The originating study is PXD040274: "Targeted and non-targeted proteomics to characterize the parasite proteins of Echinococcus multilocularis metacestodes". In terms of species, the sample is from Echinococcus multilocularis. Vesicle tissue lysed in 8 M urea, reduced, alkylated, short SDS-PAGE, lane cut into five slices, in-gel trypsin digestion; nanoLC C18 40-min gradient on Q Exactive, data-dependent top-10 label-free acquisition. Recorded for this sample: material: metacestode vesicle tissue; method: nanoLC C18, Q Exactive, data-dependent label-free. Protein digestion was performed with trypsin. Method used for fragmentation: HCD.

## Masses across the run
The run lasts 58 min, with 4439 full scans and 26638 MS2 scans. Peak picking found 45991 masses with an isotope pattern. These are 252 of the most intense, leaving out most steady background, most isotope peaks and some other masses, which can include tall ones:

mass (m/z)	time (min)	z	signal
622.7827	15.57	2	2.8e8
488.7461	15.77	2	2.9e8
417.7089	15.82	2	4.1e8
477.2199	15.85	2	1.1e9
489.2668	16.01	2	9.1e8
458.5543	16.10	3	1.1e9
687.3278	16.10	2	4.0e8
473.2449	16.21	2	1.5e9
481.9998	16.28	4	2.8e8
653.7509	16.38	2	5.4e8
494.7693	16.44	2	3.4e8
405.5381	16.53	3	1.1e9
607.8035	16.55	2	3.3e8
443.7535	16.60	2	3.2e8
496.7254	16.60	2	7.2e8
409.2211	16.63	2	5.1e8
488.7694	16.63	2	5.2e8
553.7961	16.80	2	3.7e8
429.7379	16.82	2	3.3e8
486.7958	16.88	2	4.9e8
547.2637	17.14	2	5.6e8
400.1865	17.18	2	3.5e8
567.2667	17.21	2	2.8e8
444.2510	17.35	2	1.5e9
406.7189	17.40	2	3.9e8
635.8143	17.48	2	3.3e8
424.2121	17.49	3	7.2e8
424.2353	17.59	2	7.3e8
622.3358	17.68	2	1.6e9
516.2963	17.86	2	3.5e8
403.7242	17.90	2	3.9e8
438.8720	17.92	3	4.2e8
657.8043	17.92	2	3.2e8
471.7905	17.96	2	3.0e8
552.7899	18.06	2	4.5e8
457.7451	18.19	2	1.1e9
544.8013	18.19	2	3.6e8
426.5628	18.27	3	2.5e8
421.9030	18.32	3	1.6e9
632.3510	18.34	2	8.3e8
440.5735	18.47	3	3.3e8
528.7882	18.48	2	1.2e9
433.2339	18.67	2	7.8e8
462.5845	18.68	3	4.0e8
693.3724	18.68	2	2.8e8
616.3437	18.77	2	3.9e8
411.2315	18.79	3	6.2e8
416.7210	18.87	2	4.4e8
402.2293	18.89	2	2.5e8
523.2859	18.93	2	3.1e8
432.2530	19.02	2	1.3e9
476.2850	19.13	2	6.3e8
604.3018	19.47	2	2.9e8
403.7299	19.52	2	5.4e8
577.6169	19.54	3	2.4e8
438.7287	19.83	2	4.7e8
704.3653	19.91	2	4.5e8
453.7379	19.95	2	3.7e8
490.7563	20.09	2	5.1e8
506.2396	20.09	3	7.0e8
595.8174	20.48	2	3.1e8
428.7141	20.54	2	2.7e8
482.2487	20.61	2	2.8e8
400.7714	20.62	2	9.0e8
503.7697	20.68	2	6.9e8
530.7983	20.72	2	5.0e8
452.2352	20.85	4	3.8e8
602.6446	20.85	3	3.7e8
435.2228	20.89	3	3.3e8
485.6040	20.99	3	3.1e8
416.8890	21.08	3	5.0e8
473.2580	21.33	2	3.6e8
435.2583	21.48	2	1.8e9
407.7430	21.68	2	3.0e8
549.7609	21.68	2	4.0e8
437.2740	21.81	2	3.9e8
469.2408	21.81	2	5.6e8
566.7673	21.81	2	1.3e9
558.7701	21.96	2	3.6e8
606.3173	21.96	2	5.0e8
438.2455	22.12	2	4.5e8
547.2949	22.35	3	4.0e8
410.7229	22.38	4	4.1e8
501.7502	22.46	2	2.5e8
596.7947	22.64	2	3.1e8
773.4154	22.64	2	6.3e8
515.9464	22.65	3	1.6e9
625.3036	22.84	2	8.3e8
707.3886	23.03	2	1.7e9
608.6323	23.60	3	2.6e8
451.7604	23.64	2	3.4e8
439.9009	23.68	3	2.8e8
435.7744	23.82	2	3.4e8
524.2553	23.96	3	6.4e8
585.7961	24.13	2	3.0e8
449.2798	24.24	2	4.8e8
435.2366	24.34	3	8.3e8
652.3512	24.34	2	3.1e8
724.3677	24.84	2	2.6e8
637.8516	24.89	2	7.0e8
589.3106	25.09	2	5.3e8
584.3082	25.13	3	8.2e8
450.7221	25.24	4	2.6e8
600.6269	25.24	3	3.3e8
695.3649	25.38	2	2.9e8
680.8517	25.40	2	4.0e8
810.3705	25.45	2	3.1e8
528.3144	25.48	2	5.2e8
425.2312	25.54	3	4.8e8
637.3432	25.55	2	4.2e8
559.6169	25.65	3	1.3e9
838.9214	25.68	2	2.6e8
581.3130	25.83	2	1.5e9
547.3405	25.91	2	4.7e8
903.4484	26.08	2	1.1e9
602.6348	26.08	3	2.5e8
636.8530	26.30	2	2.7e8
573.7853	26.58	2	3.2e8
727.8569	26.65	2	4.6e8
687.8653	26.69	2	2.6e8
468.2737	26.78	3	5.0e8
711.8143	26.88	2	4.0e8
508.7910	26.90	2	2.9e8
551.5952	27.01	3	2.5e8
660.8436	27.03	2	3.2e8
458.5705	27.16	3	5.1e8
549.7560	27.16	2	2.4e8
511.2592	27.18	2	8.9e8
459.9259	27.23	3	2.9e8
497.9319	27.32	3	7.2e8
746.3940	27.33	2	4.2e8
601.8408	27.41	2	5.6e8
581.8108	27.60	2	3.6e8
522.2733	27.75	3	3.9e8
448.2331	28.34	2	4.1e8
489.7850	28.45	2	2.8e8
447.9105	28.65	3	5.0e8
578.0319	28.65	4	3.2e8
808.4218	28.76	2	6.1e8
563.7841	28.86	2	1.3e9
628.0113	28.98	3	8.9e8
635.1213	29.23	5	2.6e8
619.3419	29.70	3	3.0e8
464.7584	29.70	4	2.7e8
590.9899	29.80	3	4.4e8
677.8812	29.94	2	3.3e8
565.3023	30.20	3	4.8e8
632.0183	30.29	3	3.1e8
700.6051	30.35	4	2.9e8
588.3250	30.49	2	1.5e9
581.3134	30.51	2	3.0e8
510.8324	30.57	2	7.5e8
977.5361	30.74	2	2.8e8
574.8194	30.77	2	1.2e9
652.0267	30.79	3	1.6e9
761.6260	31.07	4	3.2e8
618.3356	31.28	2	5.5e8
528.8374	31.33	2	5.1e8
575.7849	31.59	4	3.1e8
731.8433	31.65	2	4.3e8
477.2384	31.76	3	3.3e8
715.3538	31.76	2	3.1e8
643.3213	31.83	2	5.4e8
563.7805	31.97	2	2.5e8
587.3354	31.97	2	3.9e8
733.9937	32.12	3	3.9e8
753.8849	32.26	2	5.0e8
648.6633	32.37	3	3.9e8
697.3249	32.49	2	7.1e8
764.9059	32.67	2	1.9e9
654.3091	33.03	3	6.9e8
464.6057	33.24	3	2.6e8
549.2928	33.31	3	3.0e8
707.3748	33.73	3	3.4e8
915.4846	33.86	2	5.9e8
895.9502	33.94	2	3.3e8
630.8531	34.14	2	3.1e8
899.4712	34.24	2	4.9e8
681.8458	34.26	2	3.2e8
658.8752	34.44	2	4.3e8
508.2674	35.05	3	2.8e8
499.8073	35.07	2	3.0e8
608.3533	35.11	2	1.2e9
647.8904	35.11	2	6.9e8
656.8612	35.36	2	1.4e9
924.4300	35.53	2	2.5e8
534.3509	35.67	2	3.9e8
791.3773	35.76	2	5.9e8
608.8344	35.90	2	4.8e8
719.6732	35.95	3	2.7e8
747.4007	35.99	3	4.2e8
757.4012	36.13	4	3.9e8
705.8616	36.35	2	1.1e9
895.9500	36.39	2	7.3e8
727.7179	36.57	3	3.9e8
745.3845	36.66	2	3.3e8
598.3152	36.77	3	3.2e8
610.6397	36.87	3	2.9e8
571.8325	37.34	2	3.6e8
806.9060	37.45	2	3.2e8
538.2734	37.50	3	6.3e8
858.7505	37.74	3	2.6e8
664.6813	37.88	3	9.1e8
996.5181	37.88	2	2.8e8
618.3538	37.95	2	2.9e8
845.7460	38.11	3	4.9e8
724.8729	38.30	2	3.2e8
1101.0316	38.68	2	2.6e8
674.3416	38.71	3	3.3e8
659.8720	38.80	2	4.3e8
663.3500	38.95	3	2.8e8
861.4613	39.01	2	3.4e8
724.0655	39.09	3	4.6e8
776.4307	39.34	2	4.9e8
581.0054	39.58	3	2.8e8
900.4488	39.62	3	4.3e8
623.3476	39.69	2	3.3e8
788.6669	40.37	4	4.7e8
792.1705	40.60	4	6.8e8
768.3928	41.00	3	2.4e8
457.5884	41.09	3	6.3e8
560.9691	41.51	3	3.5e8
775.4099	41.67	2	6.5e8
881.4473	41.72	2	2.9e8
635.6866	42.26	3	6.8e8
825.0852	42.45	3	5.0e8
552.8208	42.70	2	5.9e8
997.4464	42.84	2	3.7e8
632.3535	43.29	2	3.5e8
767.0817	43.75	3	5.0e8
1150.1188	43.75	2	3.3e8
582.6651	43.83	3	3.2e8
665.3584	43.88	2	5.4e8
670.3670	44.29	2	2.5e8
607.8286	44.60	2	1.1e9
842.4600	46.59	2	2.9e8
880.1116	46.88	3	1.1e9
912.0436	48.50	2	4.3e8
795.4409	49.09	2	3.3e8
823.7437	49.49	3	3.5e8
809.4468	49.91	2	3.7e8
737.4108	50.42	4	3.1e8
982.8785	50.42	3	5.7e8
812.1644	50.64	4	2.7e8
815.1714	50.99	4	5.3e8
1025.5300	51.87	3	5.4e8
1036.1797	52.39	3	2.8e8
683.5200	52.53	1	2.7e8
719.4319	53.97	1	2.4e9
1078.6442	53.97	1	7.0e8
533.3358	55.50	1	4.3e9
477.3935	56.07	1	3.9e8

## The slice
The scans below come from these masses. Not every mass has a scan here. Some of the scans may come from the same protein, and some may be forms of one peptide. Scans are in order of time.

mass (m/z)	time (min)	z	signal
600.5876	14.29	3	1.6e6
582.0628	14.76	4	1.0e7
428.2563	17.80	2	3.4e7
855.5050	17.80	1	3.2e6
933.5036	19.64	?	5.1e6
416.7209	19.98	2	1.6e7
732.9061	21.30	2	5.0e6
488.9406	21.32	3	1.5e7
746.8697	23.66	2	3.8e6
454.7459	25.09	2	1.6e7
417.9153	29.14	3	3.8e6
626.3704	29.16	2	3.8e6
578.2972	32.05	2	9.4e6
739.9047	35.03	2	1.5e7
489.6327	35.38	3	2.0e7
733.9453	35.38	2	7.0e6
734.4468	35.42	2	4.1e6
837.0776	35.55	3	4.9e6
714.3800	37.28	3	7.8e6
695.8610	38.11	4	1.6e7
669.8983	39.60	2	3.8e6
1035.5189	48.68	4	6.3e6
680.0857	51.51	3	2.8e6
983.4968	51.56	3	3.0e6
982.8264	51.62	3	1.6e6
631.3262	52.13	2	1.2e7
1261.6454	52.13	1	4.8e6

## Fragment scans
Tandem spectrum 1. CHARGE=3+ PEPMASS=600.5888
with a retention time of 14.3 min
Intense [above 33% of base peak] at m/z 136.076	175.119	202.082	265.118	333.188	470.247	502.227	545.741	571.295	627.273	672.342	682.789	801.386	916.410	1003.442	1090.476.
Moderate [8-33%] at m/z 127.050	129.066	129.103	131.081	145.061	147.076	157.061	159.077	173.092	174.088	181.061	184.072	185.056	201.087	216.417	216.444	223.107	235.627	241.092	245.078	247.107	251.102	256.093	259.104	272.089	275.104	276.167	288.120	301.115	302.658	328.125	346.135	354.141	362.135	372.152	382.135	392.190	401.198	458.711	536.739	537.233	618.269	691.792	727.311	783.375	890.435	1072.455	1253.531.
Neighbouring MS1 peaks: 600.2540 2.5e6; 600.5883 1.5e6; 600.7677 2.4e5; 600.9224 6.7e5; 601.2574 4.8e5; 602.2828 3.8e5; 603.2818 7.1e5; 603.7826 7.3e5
Likeliest peptide: GSNSAEYSSDETTHGTR selected as M+1
ID confidence: almost certain
Close rivals: n/a
Peak annotations: b2-H2O 127.050; internal SA-CO 131.081; immonium Y 136.076; b2 145.061; internal SA 159.077; internal AE-CO 173.092; internal SN-CO 174.088; y1 175.119; internal SN-H2O 184.072; internal AE 201.087; internal SN 202.082; internal YS-CO 223.107; y4^2 235.627; b3-H2O 241.092; internal DE 245.078; internal YS 251.102; b3 259.104; y2 276.167; internal SAE 288.120; b4-H2O 328.125; y3 333.188; b4 346.135; y7-H2O^2 392.190; y7^2 401.198; y8^2 458.711; y4 470.247; y9^2 502.227; y10-H2O^2 536.739; y10-NH3^2 537.233; y10^2 545.741; y5 571.295; y11-H2O^2 618.269; y11^2 627.273; y6 672.342; y12-H2O^2 682.789; y12^2 691.792; y13^2 727.311; y7-H2O 783.375; y7 801.386; y8 916.410; y9 1003.442; y10-H2O 1072.455; y10 1090.476; y11 1253.531

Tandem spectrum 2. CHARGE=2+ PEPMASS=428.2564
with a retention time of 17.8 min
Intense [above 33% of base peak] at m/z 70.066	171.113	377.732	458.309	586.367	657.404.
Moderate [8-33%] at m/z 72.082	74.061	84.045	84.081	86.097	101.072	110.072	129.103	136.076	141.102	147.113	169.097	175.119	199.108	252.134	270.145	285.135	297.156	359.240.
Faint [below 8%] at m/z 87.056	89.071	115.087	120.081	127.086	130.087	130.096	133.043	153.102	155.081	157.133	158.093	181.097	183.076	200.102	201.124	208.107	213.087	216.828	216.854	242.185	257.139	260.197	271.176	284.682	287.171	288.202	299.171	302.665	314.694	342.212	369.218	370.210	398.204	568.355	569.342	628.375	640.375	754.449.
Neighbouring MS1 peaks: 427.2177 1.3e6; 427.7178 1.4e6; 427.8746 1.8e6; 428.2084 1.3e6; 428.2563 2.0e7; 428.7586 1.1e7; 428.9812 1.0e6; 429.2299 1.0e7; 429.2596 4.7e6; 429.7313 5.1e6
Likeliest peptide: TPAQVAIR
ID confidence: almost certain
Close rivals: n/a
Peak annotations: immonium P 70.066; immonium V 72.082; a1 74.061; immonium Q-NH3 84.045; immonium L/I 86.097; immonium Q 101.072; internal PA-CO 141.102; y1-NH3 158.093; internal PA 169.097; a2 171.113; y1 175.119; b2-H2O 181.097; b2 199.108; internal AQ 200.102; b3-H2O 252.134; b3 270.145; y2-NH3 271.176; y2 288.202; internal PAQ 297.156; internal AQV 299.171; y3-NH3 342.212; y3 359.240; y7-NH3^2 369.218; a4 370.210; y7^2 377.732; b4 398.204; y4 458.309; y5-NH3 569.342; y5 586.367; y6-NH3 640.375; y6 657.404

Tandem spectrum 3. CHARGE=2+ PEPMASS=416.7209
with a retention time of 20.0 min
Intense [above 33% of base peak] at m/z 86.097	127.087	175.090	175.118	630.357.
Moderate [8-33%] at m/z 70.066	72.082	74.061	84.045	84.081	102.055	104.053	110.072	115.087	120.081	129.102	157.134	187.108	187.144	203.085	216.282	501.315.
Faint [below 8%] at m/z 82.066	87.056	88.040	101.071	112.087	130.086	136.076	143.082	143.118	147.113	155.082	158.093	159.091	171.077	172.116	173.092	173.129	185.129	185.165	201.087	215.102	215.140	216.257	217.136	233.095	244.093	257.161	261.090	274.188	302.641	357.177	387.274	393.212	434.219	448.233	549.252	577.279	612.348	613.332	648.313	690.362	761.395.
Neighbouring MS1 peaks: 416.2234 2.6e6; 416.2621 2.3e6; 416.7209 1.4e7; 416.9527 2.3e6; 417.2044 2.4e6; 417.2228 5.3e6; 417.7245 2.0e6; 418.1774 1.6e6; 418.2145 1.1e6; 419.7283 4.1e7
Likeliest peptide: AMENLVR
ID confidence: almost certain
Close rivals: n/a
Peak annotations: immonium V 72.082; immonium E-H2O 84.045; immonium L/I 86.097; immonium N 87.056; immonium E 102.055; immonium M 104.053; immonium R-NH3 112.087; y1-NH3 158.093; a2 175.090; y1 175.118; b2 203.085; internal ME-CO 233.095; internal EN 244.093; y2-NH3 257.161; internal ME 261.090; y2 274.188; internal ENL 357.177; y3 387.274; y4 501.315; y5-H2O 612.348; y5-NH3 613.332; y5 630.357; y6 761.395

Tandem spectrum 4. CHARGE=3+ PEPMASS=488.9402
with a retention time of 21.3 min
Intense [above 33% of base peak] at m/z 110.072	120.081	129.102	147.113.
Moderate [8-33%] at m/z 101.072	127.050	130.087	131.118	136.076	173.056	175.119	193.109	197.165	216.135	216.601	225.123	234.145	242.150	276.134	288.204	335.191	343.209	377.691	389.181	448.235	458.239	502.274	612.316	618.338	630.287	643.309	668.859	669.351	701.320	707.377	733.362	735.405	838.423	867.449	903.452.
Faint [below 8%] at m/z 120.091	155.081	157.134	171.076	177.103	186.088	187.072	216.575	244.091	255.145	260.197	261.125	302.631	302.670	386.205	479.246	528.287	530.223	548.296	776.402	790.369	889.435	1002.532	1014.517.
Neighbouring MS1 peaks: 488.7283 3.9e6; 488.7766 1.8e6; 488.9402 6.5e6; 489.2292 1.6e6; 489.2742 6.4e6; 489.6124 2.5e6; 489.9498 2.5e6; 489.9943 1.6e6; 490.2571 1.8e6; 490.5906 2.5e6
Likeliest peptide: KIEREDLFVTSK
ID confidence: almost certain
Close rivals: n/a
Peak annotations: immonium F 120.081; y1-H2O 129.102; y1-NH3 130.087; y1 147.113; y2-H2O 216.135; y2 234.145; y3 335.191; b6-NH3^2 377.691; b6^2 386.205; internal ERED 530.223; y10^2 612.316; y11^2 668.859; b7-NH3 867.449; b8-NH3 1014.517

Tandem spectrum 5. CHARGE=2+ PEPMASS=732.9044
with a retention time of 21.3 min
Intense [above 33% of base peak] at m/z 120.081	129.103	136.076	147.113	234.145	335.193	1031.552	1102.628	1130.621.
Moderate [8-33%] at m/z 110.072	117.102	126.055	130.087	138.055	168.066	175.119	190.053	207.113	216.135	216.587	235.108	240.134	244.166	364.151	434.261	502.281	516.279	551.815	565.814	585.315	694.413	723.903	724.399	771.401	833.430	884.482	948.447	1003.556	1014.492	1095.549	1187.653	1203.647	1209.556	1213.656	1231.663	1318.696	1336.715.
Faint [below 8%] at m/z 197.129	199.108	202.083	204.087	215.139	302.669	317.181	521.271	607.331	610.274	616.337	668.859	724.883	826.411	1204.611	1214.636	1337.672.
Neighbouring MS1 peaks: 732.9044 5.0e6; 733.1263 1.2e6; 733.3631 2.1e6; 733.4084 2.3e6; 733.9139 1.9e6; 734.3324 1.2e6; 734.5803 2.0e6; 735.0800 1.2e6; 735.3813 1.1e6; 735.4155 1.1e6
The same neutral mass as scan 4, at another charge and at about the same time. Shared peaks include that scan's y1, y2, y3 and y11^2.
Likeliest peptide: KIEREDLFVTSK
ID confidence: almost certain
Close rivals: n/a
Peak annotations: immonium F 120.081; y1-H2O 129.103; y1-NH3 130.087; y1 147.113; y2-H2O 216.135; y2 234.145; y3-H2O 317.181; y3 335.193; y4 434.261; b8^2 516.279; b9^2 565.814; b10-H2O^2 607.331; b10^2 616.337; y11^2 668.859; y6 694.413; prec-H2O^2 723.903; prec-NH3^2 724.399; b6 771.401; b7 884.482; a8 1003.556; b8 1031.552; a9 1102.628; b9 1130.621; b10-H2O 1213.656; b10-NH3 1214.636; b10 1231.663; b11 1318.696; y11 1336.715

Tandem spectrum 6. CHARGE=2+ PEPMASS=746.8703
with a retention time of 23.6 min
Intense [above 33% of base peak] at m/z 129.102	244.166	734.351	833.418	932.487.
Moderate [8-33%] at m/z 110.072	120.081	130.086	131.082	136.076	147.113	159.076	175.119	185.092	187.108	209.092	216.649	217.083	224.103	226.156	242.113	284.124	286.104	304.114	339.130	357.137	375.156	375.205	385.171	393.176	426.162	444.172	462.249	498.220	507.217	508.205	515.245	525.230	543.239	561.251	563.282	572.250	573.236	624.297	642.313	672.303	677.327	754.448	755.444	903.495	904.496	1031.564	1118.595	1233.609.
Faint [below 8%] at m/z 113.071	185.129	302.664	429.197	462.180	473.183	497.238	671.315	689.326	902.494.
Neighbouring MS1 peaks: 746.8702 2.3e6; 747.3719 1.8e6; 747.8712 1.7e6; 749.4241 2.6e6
Likeliest peptide: GTTDSVVVGNTSMPK
ID confidence: almost certain
Close rivals: n/a
Peak annotations: y1-H2O 129.102; y1-NH3 130.086; a2 131.082; y1 147.113; b2 159.076; internal SV 187.108; internal TD 217.083; y2-H2O 226.156; b3-H2O 242.113; y2 244.166; internal TDS-H2O 286.104; internal TDS 304.114; b4-H2O 357.137; b4 375.156; y3 375.205; b5-H2O 444.172; b5 462.180; b6-H2O 543.239; b6 561.251; y5 563.282; b7-H2O 642.313; y6 677.327; y7 734.351; y8 833.418; y9 932.487; y10 1031.564; y11 1118.595; y12 1233.609

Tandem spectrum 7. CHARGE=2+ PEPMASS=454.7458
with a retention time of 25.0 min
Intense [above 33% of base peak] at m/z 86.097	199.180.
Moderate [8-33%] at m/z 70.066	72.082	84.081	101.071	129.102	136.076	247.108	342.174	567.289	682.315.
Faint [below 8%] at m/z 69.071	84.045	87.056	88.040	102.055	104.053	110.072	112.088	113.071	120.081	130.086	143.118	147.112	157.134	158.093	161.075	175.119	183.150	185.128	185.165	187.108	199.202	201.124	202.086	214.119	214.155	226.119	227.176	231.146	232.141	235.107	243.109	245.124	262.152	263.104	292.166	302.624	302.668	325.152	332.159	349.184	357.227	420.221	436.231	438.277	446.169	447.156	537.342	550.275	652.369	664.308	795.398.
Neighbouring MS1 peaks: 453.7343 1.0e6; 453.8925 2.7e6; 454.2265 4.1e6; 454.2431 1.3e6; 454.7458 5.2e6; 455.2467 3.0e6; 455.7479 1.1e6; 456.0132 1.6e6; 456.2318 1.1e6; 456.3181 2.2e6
Likeliest peptide: LIDFASSR
ID confidence: almost certain
Close rivals: n/a
Peak annotations: immonium L/I 86.097; immonium D 88.040; immonium R-NH3 112.088; immonium F 120.081; y1-NH3 158.093; y1 175.119; a2 199.180; b2 227.176; internal DF-CO 235.107; y2-NH3 245.124; y2 262.152; internal DF 263.104; y3-NH3 332.159; y3 349.184; y4 420.221; y5 567.289; y6-H2O 664.308; y6 682.315; y7 795.398

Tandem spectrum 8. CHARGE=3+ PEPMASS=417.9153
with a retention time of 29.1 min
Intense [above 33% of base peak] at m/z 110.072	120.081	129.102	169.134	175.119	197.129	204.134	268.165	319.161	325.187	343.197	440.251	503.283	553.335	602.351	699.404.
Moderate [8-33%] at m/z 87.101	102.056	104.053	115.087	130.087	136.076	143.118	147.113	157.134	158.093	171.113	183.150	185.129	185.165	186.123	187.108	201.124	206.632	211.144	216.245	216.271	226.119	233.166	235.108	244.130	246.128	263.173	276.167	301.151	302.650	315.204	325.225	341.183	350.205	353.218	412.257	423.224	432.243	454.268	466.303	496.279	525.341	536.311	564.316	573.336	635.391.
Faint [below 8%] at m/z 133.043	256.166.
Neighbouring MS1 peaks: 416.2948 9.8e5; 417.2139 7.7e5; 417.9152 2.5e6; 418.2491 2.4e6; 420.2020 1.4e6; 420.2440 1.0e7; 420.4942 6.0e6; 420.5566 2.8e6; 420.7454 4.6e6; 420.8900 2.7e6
Likeliest peptide: DKVPIPVALDGK
ID confidence: almost certain
Close rivals: n/a
Peak annotations: y1-H2O 129.102; y1-NH3 130.087; internal VA-CO 143.118; y1 147.113; internal AL-CO 157.134; internal VP-CO 169.134; internal VA 171.113; internal PI-CO 183.150; internal AL 185.129; y2-H2O 186.123; y2-NH3 187.108; internal VP 197.129; y2 204.134; internal PI 211.144; b2-H2O 226.119; b2 244.130; b5-H2O^2 268.165; y3-H2O 301.151; a3 315.204; y3 319.161; b3-H2O 325.187; internal KVP 325.225; b3 343.197; y7^2 350.205; a4 412.257; b4-NH3 423.224; y4 432.243; b4 440.251; internal PVALD 496.279; y5 503.283; a5 525.341; b5-NH3 536.311; b5 553.335; y6 602.351; y7 699.404

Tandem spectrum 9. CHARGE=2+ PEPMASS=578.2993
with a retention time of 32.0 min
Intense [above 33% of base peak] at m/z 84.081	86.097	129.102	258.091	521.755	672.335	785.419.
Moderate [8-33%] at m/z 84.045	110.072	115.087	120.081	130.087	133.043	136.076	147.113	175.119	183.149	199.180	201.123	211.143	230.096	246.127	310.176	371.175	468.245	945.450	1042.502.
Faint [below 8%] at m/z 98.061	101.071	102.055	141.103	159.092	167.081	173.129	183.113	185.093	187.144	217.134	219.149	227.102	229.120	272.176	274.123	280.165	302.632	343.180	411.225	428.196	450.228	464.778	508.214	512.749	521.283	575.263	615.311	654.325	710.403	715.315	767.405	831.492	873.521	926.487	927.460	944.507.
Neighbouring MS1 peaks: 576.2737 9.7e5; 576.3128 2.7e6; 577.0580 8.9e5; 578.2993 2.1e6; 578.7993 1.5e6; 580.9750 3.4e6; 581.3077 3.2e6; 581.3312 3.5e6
Likeliest peptide: IPC(cam)IGFGTYK
ID confidence: almost certain
Close rivals: n/a
Peak annotations: immonium K-NH3 84.081; immonium L/I 86.097; immonium F 120.081; y1-H2O 129.102; y1-NH3 130.087; immonium C(cam) 133.043; immonium Y 136.076; y1 147.113; a2 183.149; b2 211.143; internal PC(cam)-CO 230.096; internal C(cam)I-CO 246.127; internal PC(cam) 258.091; internal C(cam)I 274.123; y2 310.176; a3 343.180; b3 371.175; y3 411.225; internal PC(cam)IG 428.196; y4 468.245; y9-H2O^2 512.749; y9^2 521.755; internal PC(cam)IGF 575.263; y5 615.311; y6-H2O 654.325; y6 672.335; y7-H2O 767.405; y7 785.419; y8 945.450; y9 1042.502

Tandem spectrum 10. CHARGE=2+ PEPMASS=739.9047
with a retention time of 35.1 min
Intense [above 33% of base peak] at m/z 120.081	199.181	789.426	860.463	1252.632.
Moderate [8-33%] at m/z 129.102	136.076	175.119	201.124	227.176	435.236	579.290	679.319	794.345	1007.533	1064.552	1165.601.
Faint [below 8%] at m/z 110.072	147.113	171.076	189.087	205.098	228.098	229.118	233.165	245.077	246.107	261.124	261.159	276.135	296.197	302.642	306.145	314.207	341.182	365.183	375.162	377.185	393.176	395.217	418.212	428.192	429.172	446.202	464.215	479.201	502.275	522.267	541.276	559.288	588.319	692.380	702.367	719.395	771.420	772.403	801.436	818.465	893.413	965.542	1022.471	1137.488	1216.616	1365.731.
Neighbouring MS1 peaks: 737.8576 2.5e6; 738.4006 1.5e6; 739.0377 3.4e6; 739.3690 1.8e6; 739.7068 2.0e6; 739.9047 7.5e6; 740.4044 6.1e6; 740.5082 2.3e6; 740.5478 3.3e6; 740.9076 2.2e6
Likeliest peptide: ILSTGFAPLGSPYR
ID confidence: almost certain
Close rivals: n/a
Peak annotations: immonium F 120.081; immonium Y 136.076; internal ST-H2O 171.076; y1 175.119; internal ST 189.087; a2 199.181; internal LS 201.124; internal GF 205.098; b2 227.176; internal STG-H2O 228.098; internal STG 246.107; internal PY 261.124; internal GFA 276.135; b3-H2O 296.197; internal TGF 306.145; b3 314.207; internal TGFA 377.185; internal STGF 393.176; y7^2 395.217; y3-NH3 418.212; y3 435.236; y4 522.267; y5 579.290; y6 692.380; y7-H2O 771.420; y7-NH3 772.403; y7 789.426; y8 860.463; y9 1007.533; y10 1064.552; y11 1165.601; y12 1252.632
Likely also present: QHRPSIVFIDEVDSLC(cam)GSR/3 at m/z 739.04, with y4 479.201; y6 679.319; b6 719.395; y7 794.345; b7 818.465; y8 893.413; y10 1137.488

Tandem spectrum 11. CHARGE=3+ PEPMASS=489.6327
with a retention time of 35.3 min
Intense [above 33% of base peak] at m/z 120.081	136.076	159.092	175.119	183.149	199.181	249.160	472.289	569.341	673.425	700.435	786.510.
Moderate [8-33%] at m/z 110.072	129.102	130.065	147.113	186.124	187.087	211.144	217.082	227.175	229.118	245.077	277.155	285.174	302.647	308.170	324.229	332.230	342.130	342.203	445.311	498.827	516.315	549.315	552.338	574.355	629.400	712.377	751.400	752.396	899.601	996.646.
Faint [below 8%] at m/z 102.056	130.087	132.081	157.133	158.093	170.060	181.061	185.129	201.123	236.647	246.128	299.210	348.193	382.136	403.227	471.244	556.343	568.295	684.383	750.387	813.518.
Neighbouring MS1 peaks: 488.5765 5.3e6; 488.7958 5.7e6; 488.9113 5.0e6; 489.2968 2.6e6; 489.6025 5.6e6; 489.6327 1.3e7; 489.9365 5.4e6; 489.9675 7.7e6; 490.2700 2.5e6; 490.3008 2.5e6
Likeliest peptide: LIDEPLLVEIGKK
ID confidence: almost certain
Close rivals: n/a
Peak annotations: immonium E 102.056; y1-H2O 129.102; y1-NH3 130.087; y1 147.113; a2 199.181; b2 227.175; internal IGK 299.210; internal PLL 324.229; y3 332.230; internal DEP 342.130; b3 342.203; y4 445.311; b4 471.244; y9^2 498.827; internal PLLVE 552.338; y5-H2O 556.343; b5 568.295; y5 574.355; y6 673.425; y7 786.510; y8 899.601; y9 996.646
Likely also present: LGHLGAYWPPSLR/3 at m/z 489.60, with y1 175.119; b3 308.170; y4 472.289; b6 549.315; y5 569.341; b7 712.377

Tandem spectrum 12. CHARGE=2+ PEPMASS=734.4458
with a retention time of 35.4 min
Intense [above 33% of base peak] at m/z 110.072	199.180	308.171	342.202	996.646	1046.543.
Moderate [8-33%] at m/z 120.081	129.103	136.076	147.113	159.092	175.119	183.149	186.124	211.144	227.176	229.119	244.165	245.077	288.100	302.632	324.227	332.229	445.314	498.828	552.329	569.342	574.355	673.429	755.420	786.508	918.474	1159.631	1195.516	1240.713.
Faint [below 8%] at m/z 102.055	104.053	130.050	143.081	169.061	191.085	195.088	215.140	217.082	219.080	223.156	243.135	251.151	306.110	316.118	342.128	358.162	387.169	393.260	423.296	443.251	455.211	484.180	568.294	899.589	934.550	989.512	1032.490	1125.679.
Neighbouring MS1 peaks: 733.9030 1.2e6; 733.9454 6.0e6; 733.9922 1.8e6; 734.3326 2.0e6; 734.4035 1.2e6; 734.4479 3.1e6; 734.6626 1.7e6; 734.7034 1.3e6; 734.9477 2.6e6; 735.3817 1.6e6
Likeliest peptide: LIDEPLLVEIGKK selected as M+1
ID confidence: almost certain
Close rivals: n/a
Peak annotations: immonium E 102.055; y1-H2O 129.103; y1 147.113; a2 199.180; b2 227.176; internal PLL 324.227; y3 332.229; internal DEP 342.128; b3 342.202; internal IDE 358.162; internal PLLV 423.296; y4 445.314; internal IDEP 455.211; y9^2 498.828; b5 568.294; y5 574.355; y6 673.429; y7 786.508; y8 899.589; y9 996.646; y10 1125.679; y11 1240.713

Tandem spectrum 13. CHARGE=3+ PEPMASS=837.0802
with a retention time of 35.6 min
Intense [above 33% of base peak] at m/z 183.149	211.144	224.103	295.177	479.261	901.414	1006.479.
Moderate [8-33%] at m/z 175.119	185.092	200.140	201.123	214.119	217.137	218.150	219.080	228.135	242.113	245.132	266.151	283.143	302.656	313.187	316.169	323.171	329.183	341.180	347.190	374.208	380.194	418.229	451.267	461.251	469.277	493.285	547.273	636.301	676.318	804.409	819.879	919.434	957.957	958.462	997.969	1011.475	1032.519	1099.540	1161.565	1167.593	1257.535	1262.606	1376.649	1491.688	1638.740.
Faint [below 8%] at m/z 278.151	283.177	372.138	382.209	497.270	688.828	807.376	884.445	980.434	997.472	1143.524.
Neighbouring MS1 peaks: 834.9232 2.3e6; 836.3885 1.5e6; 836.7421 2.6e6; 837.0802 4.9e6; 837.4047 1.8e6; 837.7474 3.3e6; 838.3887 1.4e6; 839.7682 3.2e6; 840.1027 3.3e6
Likeliest peptide: GVGPSVPLYFDNTEIDKEEAEAK selected as M+1
ID confidence: almost certain
Close rivals: n/a
Peak annotations: internal PL-CO 183.149; internal PS 185.092; y2-H2O 200.140; y2-NH3 201.123; internal PL 211.144; b3 214.119; y2 218.150; internal GPS-H2O 224.103; internal GPS 242.113; y3-H2O 329.183; internal VGPS 341.180; y3 347.190; internal PLY 374.208; b5-H2O 380.194; y4 418.229; a6 469.277; b6-H2O 479.261; b6 497.270; y5 547.273; internal PLYFD 636.301; y6 676.318; y12^2 688.828; y7 804.409; y14^2 819.879; y15^2 901.414; y8 919.434; y16^2 957.957; y16^2+i 958.462; y17-H2O^2 997.472; y17-NH3^2 997.969; y17^2 1006.479; y9 1032.519; y19^2 1099.540; y10 1161.565; y11 1262.606; y12 1376.649; y13 1491.688; y14 1638.740

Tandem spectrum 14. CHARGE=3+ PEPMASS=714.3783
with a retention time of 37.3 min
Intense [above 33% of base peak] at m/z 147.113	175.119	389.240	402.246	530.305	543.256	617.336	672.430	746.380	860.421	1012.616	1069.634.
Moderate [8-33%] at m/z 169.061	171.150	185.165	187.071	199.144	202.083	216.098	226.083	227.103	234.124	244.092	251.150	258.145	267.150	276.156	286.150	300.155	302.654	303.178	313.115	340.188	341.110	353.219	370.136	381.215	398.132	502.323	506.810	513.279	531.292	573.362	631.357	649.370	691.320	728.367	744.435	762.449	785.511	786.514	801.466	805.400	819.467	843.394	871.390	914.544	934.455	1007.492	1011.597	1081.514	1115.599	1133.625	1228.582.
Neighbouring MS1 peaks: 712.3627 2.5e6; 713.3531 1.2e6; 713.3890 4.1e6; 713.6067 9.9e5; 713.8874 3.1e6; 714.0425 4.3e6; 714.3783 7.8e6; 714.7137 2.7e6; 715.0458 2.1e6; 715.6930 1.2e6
Likeliest peptide: EGLVLHIGLSNFNESQVQR selected as M+1
ID confidence: almost certain
Close rivals: n/a
Peak annotations: b2-H2O 169.061; y1 175.119; b2 187.071; internal SN 202.083; internal SQ 216.098; internal NE-H2O 226.083; internal NE 244.092; internal LH 251.150; internal GLS 258.145; y2-NH3 286.150; b3 300.155; y2 303.178; b4-H2O 381.215; y3 402.246; y4-NH3 513.279; y4 530.305; y5 617.336; b6-H2O 631.357; b6 649.370; y6-H2O 728.367; b7-H2O 744.435; y6 746.380; b7 762.449; b8-H2O 801.466; b8 819.467; y7-NH3 843.394; y7 860.421; b9-H2O 914.544; y8 1007.492; b11 1133.625

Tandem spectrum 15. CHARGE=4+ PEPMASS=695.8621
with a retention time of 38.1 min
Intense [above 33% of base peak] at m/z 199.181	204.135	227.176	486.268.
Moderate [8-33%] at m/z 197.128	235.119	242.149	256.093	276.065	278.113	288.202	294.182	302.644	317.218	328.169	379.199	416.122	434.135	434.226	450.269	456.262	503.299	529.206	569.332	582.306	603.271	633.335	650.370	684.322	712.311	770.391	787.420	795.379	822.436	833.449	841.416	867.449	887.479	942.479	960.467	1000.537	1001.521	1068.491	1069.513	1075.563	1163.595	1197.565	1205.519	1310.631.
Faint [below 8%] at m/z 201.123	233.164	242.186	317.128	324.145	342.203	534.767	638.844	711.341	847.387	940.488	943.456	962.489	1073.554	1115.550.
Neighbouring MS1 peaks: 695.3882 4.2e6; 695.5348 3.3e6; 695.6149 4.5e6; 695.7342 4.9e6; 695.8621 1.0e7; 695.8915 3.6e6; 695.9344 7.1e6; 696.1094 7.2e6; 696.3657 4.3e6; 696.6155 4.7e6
Likeliest peptide: ILDC(cam)ASIKPVMLQIESNPHFPNQK selected as M+1
ID confidence: highly likely
Close rivals: n/a
Peak annotations: a2 199.181; b2 227.176; internal PVM 328.169; b3 342.203; internal DC(cam)AS 434.135; y7^2 434.226; internal KPVM 456.262; y4 486.268; y9^2 534.767; y5 633.335; y12-NH3^2 711.341; y6 770.391; y7 867.449; y10 1197.565; y11 1310.631

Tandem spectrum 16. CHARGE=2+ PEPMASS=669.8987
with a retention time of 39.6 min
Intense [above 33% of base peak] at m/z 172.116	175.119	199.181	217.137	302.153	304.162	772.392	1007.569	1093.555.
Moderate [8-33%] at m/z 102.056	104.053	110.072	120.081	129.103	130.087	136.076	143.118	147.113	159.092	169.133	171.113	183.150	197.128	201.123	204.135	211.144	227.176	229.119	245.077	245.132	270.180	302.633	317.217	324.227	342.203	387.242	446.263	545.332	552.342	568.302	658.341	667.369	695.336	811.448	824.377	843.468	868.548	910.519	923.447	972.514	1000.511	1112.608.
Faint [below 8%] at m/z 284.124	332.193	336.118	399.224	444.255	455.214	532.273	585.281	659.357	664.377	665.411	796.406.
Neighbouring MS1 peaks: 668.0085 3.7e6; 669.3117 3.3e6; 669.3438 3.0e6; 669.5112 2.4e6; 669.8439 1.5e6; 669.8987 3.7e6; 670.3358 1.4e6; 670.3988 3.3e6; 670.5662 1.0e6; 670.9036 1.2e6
Relative to scan 11, this peptide measures about 128.09 Da lighter. Shared peaks include that scan's b2, b3, b5 and y1. Moved by the same mass: that scan's y3 to 204.135 (y2 here), y4 to 317.217 (y3 here), y5 to 446.263 (y4 here), y6 to 545.332 (y5 here), y9 to 868.548 (y8 here).
Likeliest peptide: LIDEPLLVEIGK
ID confidence: almost certain
Close rivals: n/a
Peak annotations: immonium E 102.056; y1-H2O 129.103; y1-NH3 130.087; y1 147.113; a2 199.181; y2 204.135; b2 227.176; y3 317.217; internal PLL 324.227; b3 342.203; internal VEIG 399.224; y4 446.263; internal IDEP 455.214; y5 545.332; internal PLLVE 552.342; b5 568.302; y8 868.548; y10 1112.608

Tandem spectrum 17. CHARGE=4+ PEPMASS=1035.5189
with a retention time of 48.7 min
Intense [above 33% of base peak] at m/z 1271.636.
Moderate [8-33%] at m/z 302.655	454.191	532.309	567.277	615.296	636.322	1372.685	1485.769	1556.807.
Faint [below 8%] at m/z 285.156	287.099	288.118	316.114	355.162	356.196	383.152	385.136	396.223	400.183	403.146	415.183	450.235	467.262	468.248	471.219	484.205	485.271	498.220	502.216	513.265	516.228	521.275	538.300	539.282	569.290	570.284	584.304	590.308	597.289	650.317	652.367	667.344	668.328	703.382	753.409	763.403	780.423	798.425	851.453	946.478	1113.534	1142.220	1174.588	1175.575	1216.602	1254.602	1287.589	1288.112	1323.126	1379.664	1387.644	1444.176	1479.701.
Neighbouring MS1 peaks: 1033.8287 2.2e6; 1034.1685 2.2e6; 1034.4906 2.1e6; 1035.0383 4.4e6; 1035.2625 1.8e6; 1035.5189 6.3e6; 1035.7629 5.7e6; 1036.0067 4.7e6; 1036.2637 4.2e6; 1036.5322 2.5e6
Likeliest peptide: LSAEDVVPALNAALEAGYQHIDC(cam)AHLYQNEEAIGNTLK selected as M+1
ID confidence: highly likely
Close rivals: LSAEDVVPALN(deam)AALEAGYQHIDC(cam)AHLYQNEEAIGNTLK, less likely
Peak annotations (first sequence): b5-H2O 498.220; b5 516.228; y5 532.309; b6-H2O 597.289; b6 615.296; y19^2 1113.534; y31^3 1142.220; y11 1216.602; y22^2 1287.589; y23^2 1323.126; y12 1379.664; y24^2 1387.644; y25^2 1444.176; y26^2 1479.701

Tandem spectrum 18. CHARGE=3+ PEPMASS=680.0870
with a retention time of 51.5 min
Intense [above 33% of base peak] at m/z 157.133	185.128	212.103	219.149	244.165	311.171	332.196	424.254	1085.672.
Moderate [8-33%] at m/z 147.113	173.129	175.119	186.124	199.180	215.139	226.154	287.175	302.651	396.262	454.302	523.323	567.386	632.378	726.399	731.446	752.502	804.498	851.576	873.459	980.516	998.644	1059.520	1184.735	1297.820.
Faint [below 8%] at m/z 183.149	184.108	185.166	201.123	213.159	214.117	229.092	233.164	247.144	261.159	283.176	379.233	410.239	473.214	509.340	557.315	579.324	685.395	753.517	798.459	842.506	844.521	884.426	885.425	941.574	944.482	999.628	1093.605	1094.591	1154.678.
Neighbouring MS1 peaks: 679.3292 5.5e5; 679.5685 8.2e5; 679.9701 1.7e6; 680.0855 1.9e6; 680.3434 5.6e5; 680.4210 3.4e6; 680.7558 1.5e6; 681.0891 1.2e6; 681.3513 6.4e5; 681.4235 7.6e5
Likeliest peptide: ALFVPNVIVSFVGKLPLPK
ID confidence: almost certain
Close rivals: n/a
Peak annotations: y1 147.113; a2 157.133; internal PN-CO 184.108; b2 185.128; internal VI-CO 185.166; internal GK 186.124; internal PN 212.103; internal VI 213.159; internal NV 214.117; internal FV-CO 219.149; y2-H2O 226.154; internal LF-CO 233.164; y2 244.165; internal FV 247.144; internal LF 261.159; internal VPN 311.171; b3 332.196; internal GKLP 396.262; internal VPNV 410.239; internal PNVI 424.254; y4 454.302; internal PNVIV 523.323; y5 567.386; y7 752.502; y15^2 804.498; y8 851.576; y9 998.644; y10 1085.672; y11 1184.735; y12 1297.820

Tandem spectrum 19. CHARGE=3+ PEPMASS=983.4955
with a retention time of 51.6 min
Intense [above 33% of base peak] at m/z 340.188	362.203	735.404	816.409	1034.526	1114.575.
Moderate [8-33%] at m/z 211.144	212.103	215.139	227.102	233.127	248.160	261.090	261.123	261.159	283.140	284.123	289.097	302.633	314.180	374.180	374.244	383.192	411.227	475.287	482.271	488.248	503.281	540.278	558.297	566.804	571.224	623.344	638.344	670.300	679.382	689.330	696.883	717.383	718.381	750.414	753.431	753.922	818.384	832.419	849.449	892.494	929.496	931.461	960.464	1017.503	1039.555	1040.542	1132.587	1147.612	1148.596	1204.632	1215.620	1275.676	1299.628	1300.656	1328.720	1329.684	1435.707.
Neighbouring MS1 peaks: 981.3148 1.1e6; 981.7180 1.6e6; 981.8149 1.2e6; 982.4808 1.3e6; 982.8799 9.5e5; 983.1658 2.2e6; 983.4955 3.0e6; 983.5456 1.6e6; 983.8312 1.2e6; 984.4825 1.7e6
Likeliest peptide: AKNPAPLEAFMELVC(cam)AGLGQNPYLNTK selected as M+2
ID confidence: highly likely
Close rivals: n/a
Peak annotations: internal PL 211.144; internal NP 212.103; b5-NH3^2 233.127; y2 248.160; internal ME 261.090; internal PY 261.123; internal NPA 283.140; internal C(cam)AG 289.097; b3 314.180; internal PLE 340.188; y3 362.203; y4 475.287; b5 482.271; internal NPYL 488.248; y5 638.344; internal PLEAFM 689.330; y6-NH3 718.381; y6 735.404; y7-NH3 832.419; y7 849.449; b9 892.494; y9-NH3 1017.503; y9 1034.526; b10 1039.555; y10 1147.612; y11 1204.632; y12 1275.676; b12 1299.628; y13 1435.707

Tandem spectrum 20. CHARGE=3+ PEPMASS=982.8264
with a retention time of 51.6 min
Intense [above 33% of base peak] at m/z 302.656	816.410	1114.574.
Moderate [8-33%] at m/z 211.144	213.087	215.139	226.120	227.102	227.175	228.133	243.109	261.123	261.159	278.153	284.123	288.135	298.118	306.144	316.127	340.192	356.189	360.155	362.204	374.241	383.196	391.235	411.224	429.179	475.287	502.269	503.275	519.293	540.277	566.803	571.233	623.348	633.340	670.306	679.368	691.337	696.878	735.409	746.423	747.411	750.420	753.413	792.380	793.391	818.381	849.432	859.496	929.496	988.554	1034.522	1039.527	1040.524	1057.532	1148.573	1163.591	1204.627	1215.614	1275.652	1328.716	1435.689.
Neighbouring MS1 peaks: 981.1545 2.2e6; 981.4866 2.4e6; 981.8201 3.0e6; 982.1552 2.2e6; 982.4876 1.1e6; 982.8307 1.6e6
Likeliest peptide: AKNPAPLEAFMELVC(cam)AGLGQNPYLNTK
ID confidence: highly likely
Close rivals: n/a
Peak annotations: y3 362.204; b8^2 411.224; y4 475.287; y6 735.409; y7 849.432; y9 1034.522; b20-H2O^2 1040.524; y11 1204.627; y12 1275.652; y13 1435.689

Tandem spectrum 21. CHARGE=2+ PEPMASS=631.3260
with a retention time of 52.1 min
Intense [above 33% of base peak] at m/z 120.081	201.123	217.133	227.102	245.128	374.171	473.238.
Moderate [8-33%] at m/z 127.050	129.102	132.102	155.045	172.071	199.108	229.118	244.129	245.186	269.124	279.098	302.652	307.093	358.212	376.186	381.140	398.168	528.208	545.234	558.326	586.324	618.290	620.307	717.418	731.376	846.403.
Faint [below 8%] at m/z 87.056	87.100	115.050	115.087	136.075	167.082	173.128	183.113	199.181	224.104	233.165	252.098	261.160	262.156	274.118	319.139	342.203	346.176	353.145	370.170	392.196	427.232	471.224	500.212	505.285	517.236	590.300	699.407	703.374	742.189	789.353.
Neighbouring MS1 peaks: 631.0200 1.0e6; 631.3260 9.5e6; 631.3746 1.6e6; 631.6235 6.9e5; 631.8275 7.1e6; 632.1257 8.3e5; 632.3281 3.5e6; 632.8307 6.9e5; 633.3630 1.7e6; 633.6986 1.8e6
Likeliest peptide: GNPEFPFLDLL
ID confidence: almost certain
Close rivals: n/a
Peak annotations: immonium N 87.056; immonium F 120.081; y1 132.102; b2-NH3 155.045; b2 172.071; y2 245.186; b3-NH3 252.098; b3 269.124; y3-H2O 342.203; internal PFL 358.212; a4 370.170; internal PEF 374.171; internal FLD 376.186; b4-NH3 381.140; internal FPF 392.196; b4 398.168; internal PEFP 471.224; internal PFLD 473.238; a5 517.236; b5-NH3 528.208; b5 545.234; internal PFLDL 586.324; internal PEFPF 618.290; y6-H2O 699.407; y6 717.418; internal PEFPFL 731.376; b7 789.353

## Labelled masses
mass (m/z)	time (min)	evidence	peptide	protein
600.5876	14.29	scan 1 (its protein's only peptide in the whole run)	GSNSAEYSSDETTHGTR selected as M+1	Small ribosomal subunit protein mS31 (A0A068Y1V1) (rests on one peptide)
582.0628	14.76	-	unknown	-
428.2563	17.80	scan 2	TPAQVAIR	Aldo keto reductase family 1 member B4 (A0A068Y0M7)
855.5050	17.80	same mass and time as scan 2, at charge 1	TPAQVAIR	Aldo keto reductase family 1 member B4 (A0A068Y0M7)
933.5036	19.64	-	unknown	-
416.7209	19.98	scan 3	AMENLVR	Aldo keto reductase family 1 member B4 (A0A068Y0M7)
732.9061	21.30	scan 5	KIEREDLFVTSK	Aldo keto reductase family 1 member B4 (A0A068Y0M7)
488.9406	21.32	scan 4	KIEREDLFVTSK	Aldo keto reductase family 1 member B4 (A0A068Y0M7)
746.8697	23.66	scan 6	GTTDSVVVGNTSMPK	Cellular senescence inhibited locus tag (A0A068YDK9)
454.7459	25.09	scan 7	LIDFASSR	Aldo keto reductase family 1 member B4 (A0A068Y0M7)
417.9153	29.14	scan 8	DKVPIPVALDGK	Cellular senescence inhibited locus tag (A0A068YDK9)
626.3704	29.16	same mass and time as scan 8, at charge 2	DKVPIPVALDGK	Cellular senescence inhibited locus tag (A0A068YDK9)
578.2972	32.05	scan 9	IPC(cam)IGFGTYK	Aldo keto reductase family 1 member B4 (A0A068Y0M7)
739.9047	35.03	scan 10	ILSTGFAPLGSPYR	Aldo keto reductase family 1 member B4 (A0A068Y0M7)
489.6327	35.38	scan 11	LIDEPLLVEIGKK	Aldo keto reductase family 1 member B4 (A0A068Y0M7)
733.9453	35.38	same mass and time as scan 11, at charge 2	LIDEPLLVEIGKK	Aldo keto reductase family 1 member B4 (A0A068Y0M7)
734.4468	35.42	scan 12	LIDEPLLVEIGKK selected as M+1	Aldo keto reductase family 1 member B4 (A0A068Y0M7)
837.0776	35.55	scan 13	GVGPSVPLYFDNTEIDKEEAEAK selected as M+1	Cellular senescence inhibited locus tag (A0A068YDK9)
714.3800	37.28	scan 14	EGLVLHIGLSNFNESQVQR selected as M+1	Aldo keto reductase family 1 member B4 (A0A068Y0M7)
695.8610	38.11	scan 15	ILDC(cam)ASIKPVMLQIESNPHFPNQK selected as M+1	Aldo keto reductase family 1 member B4 (A0A068Y0M7)
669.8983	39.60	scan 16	LIDEPLLVEIGK	Aldo keto reductase family 1 member B4 (A0A068Y0M7)
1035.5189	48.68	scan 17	LSAEDVVPALNAALEAGYQHIDC(cam)AHLYQNEEAIGNTLK selected as M+1	Aldo keto reductase family 1 member B4 (A0A068Y0M7)
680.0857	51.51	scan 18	ALFVPNVIVSFVGKLPLPK	Cellular senescence inhibited locus tag (A0A068YDK9)
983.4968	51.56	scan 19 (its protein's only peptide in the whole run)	AKNPAPLEAFMELVC(cam)AGLGQNPYLNTK selected as M+2	Small ribosomal subunit protein mS31 (A0A068Y1V1) (rests on one peptide)
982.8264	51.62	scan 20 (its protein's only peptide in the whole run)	AKNPAPLEAFMELVC(cam)AGLGQNPYLNTK	Small ribosomal subunit protein mS31 (A0A068Y1V1) (rests on one peptide)
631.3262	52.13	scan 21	GNPEFPFLDLL	Aldo keto reductase family 1 member B4 (A0A068Y0M7)
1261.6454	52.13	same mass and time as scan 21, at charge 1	GNPEFPFLDLL	Aldo keto reductase family 1 member B4 (A0A068Y0M7)

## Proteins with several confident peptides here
- Scans 1, 19 and 20: 2 peptides of Small ribosomal subunit protein mS31 (EmuJ_000430300, A0A068Y1V1). These scans cover residues 125-141 and 291-317 of its 365 residues.
- Scans 2, 3, 4, 5, 7, 9, 10, 11, 12, 14, 15, 16, 17 and 21: 12 peptides of Aldo keto reductase family 1 member B4 (EmuJ_001163200, A0A068Y0M7). These scans cover residues 13-60, 67-78, 132-189, 191-204, 213-225, 229-236 and 291-301 of its 301 residues.
- Scans 6, 8, 13 and 18: 4 peptides of Cellular senescence inhibited locus tag (EmuJ_001036100, A0A068YDK9). These scans cover residues 28-46, 149-160, 181-195 and 227-249 of its 322 residues.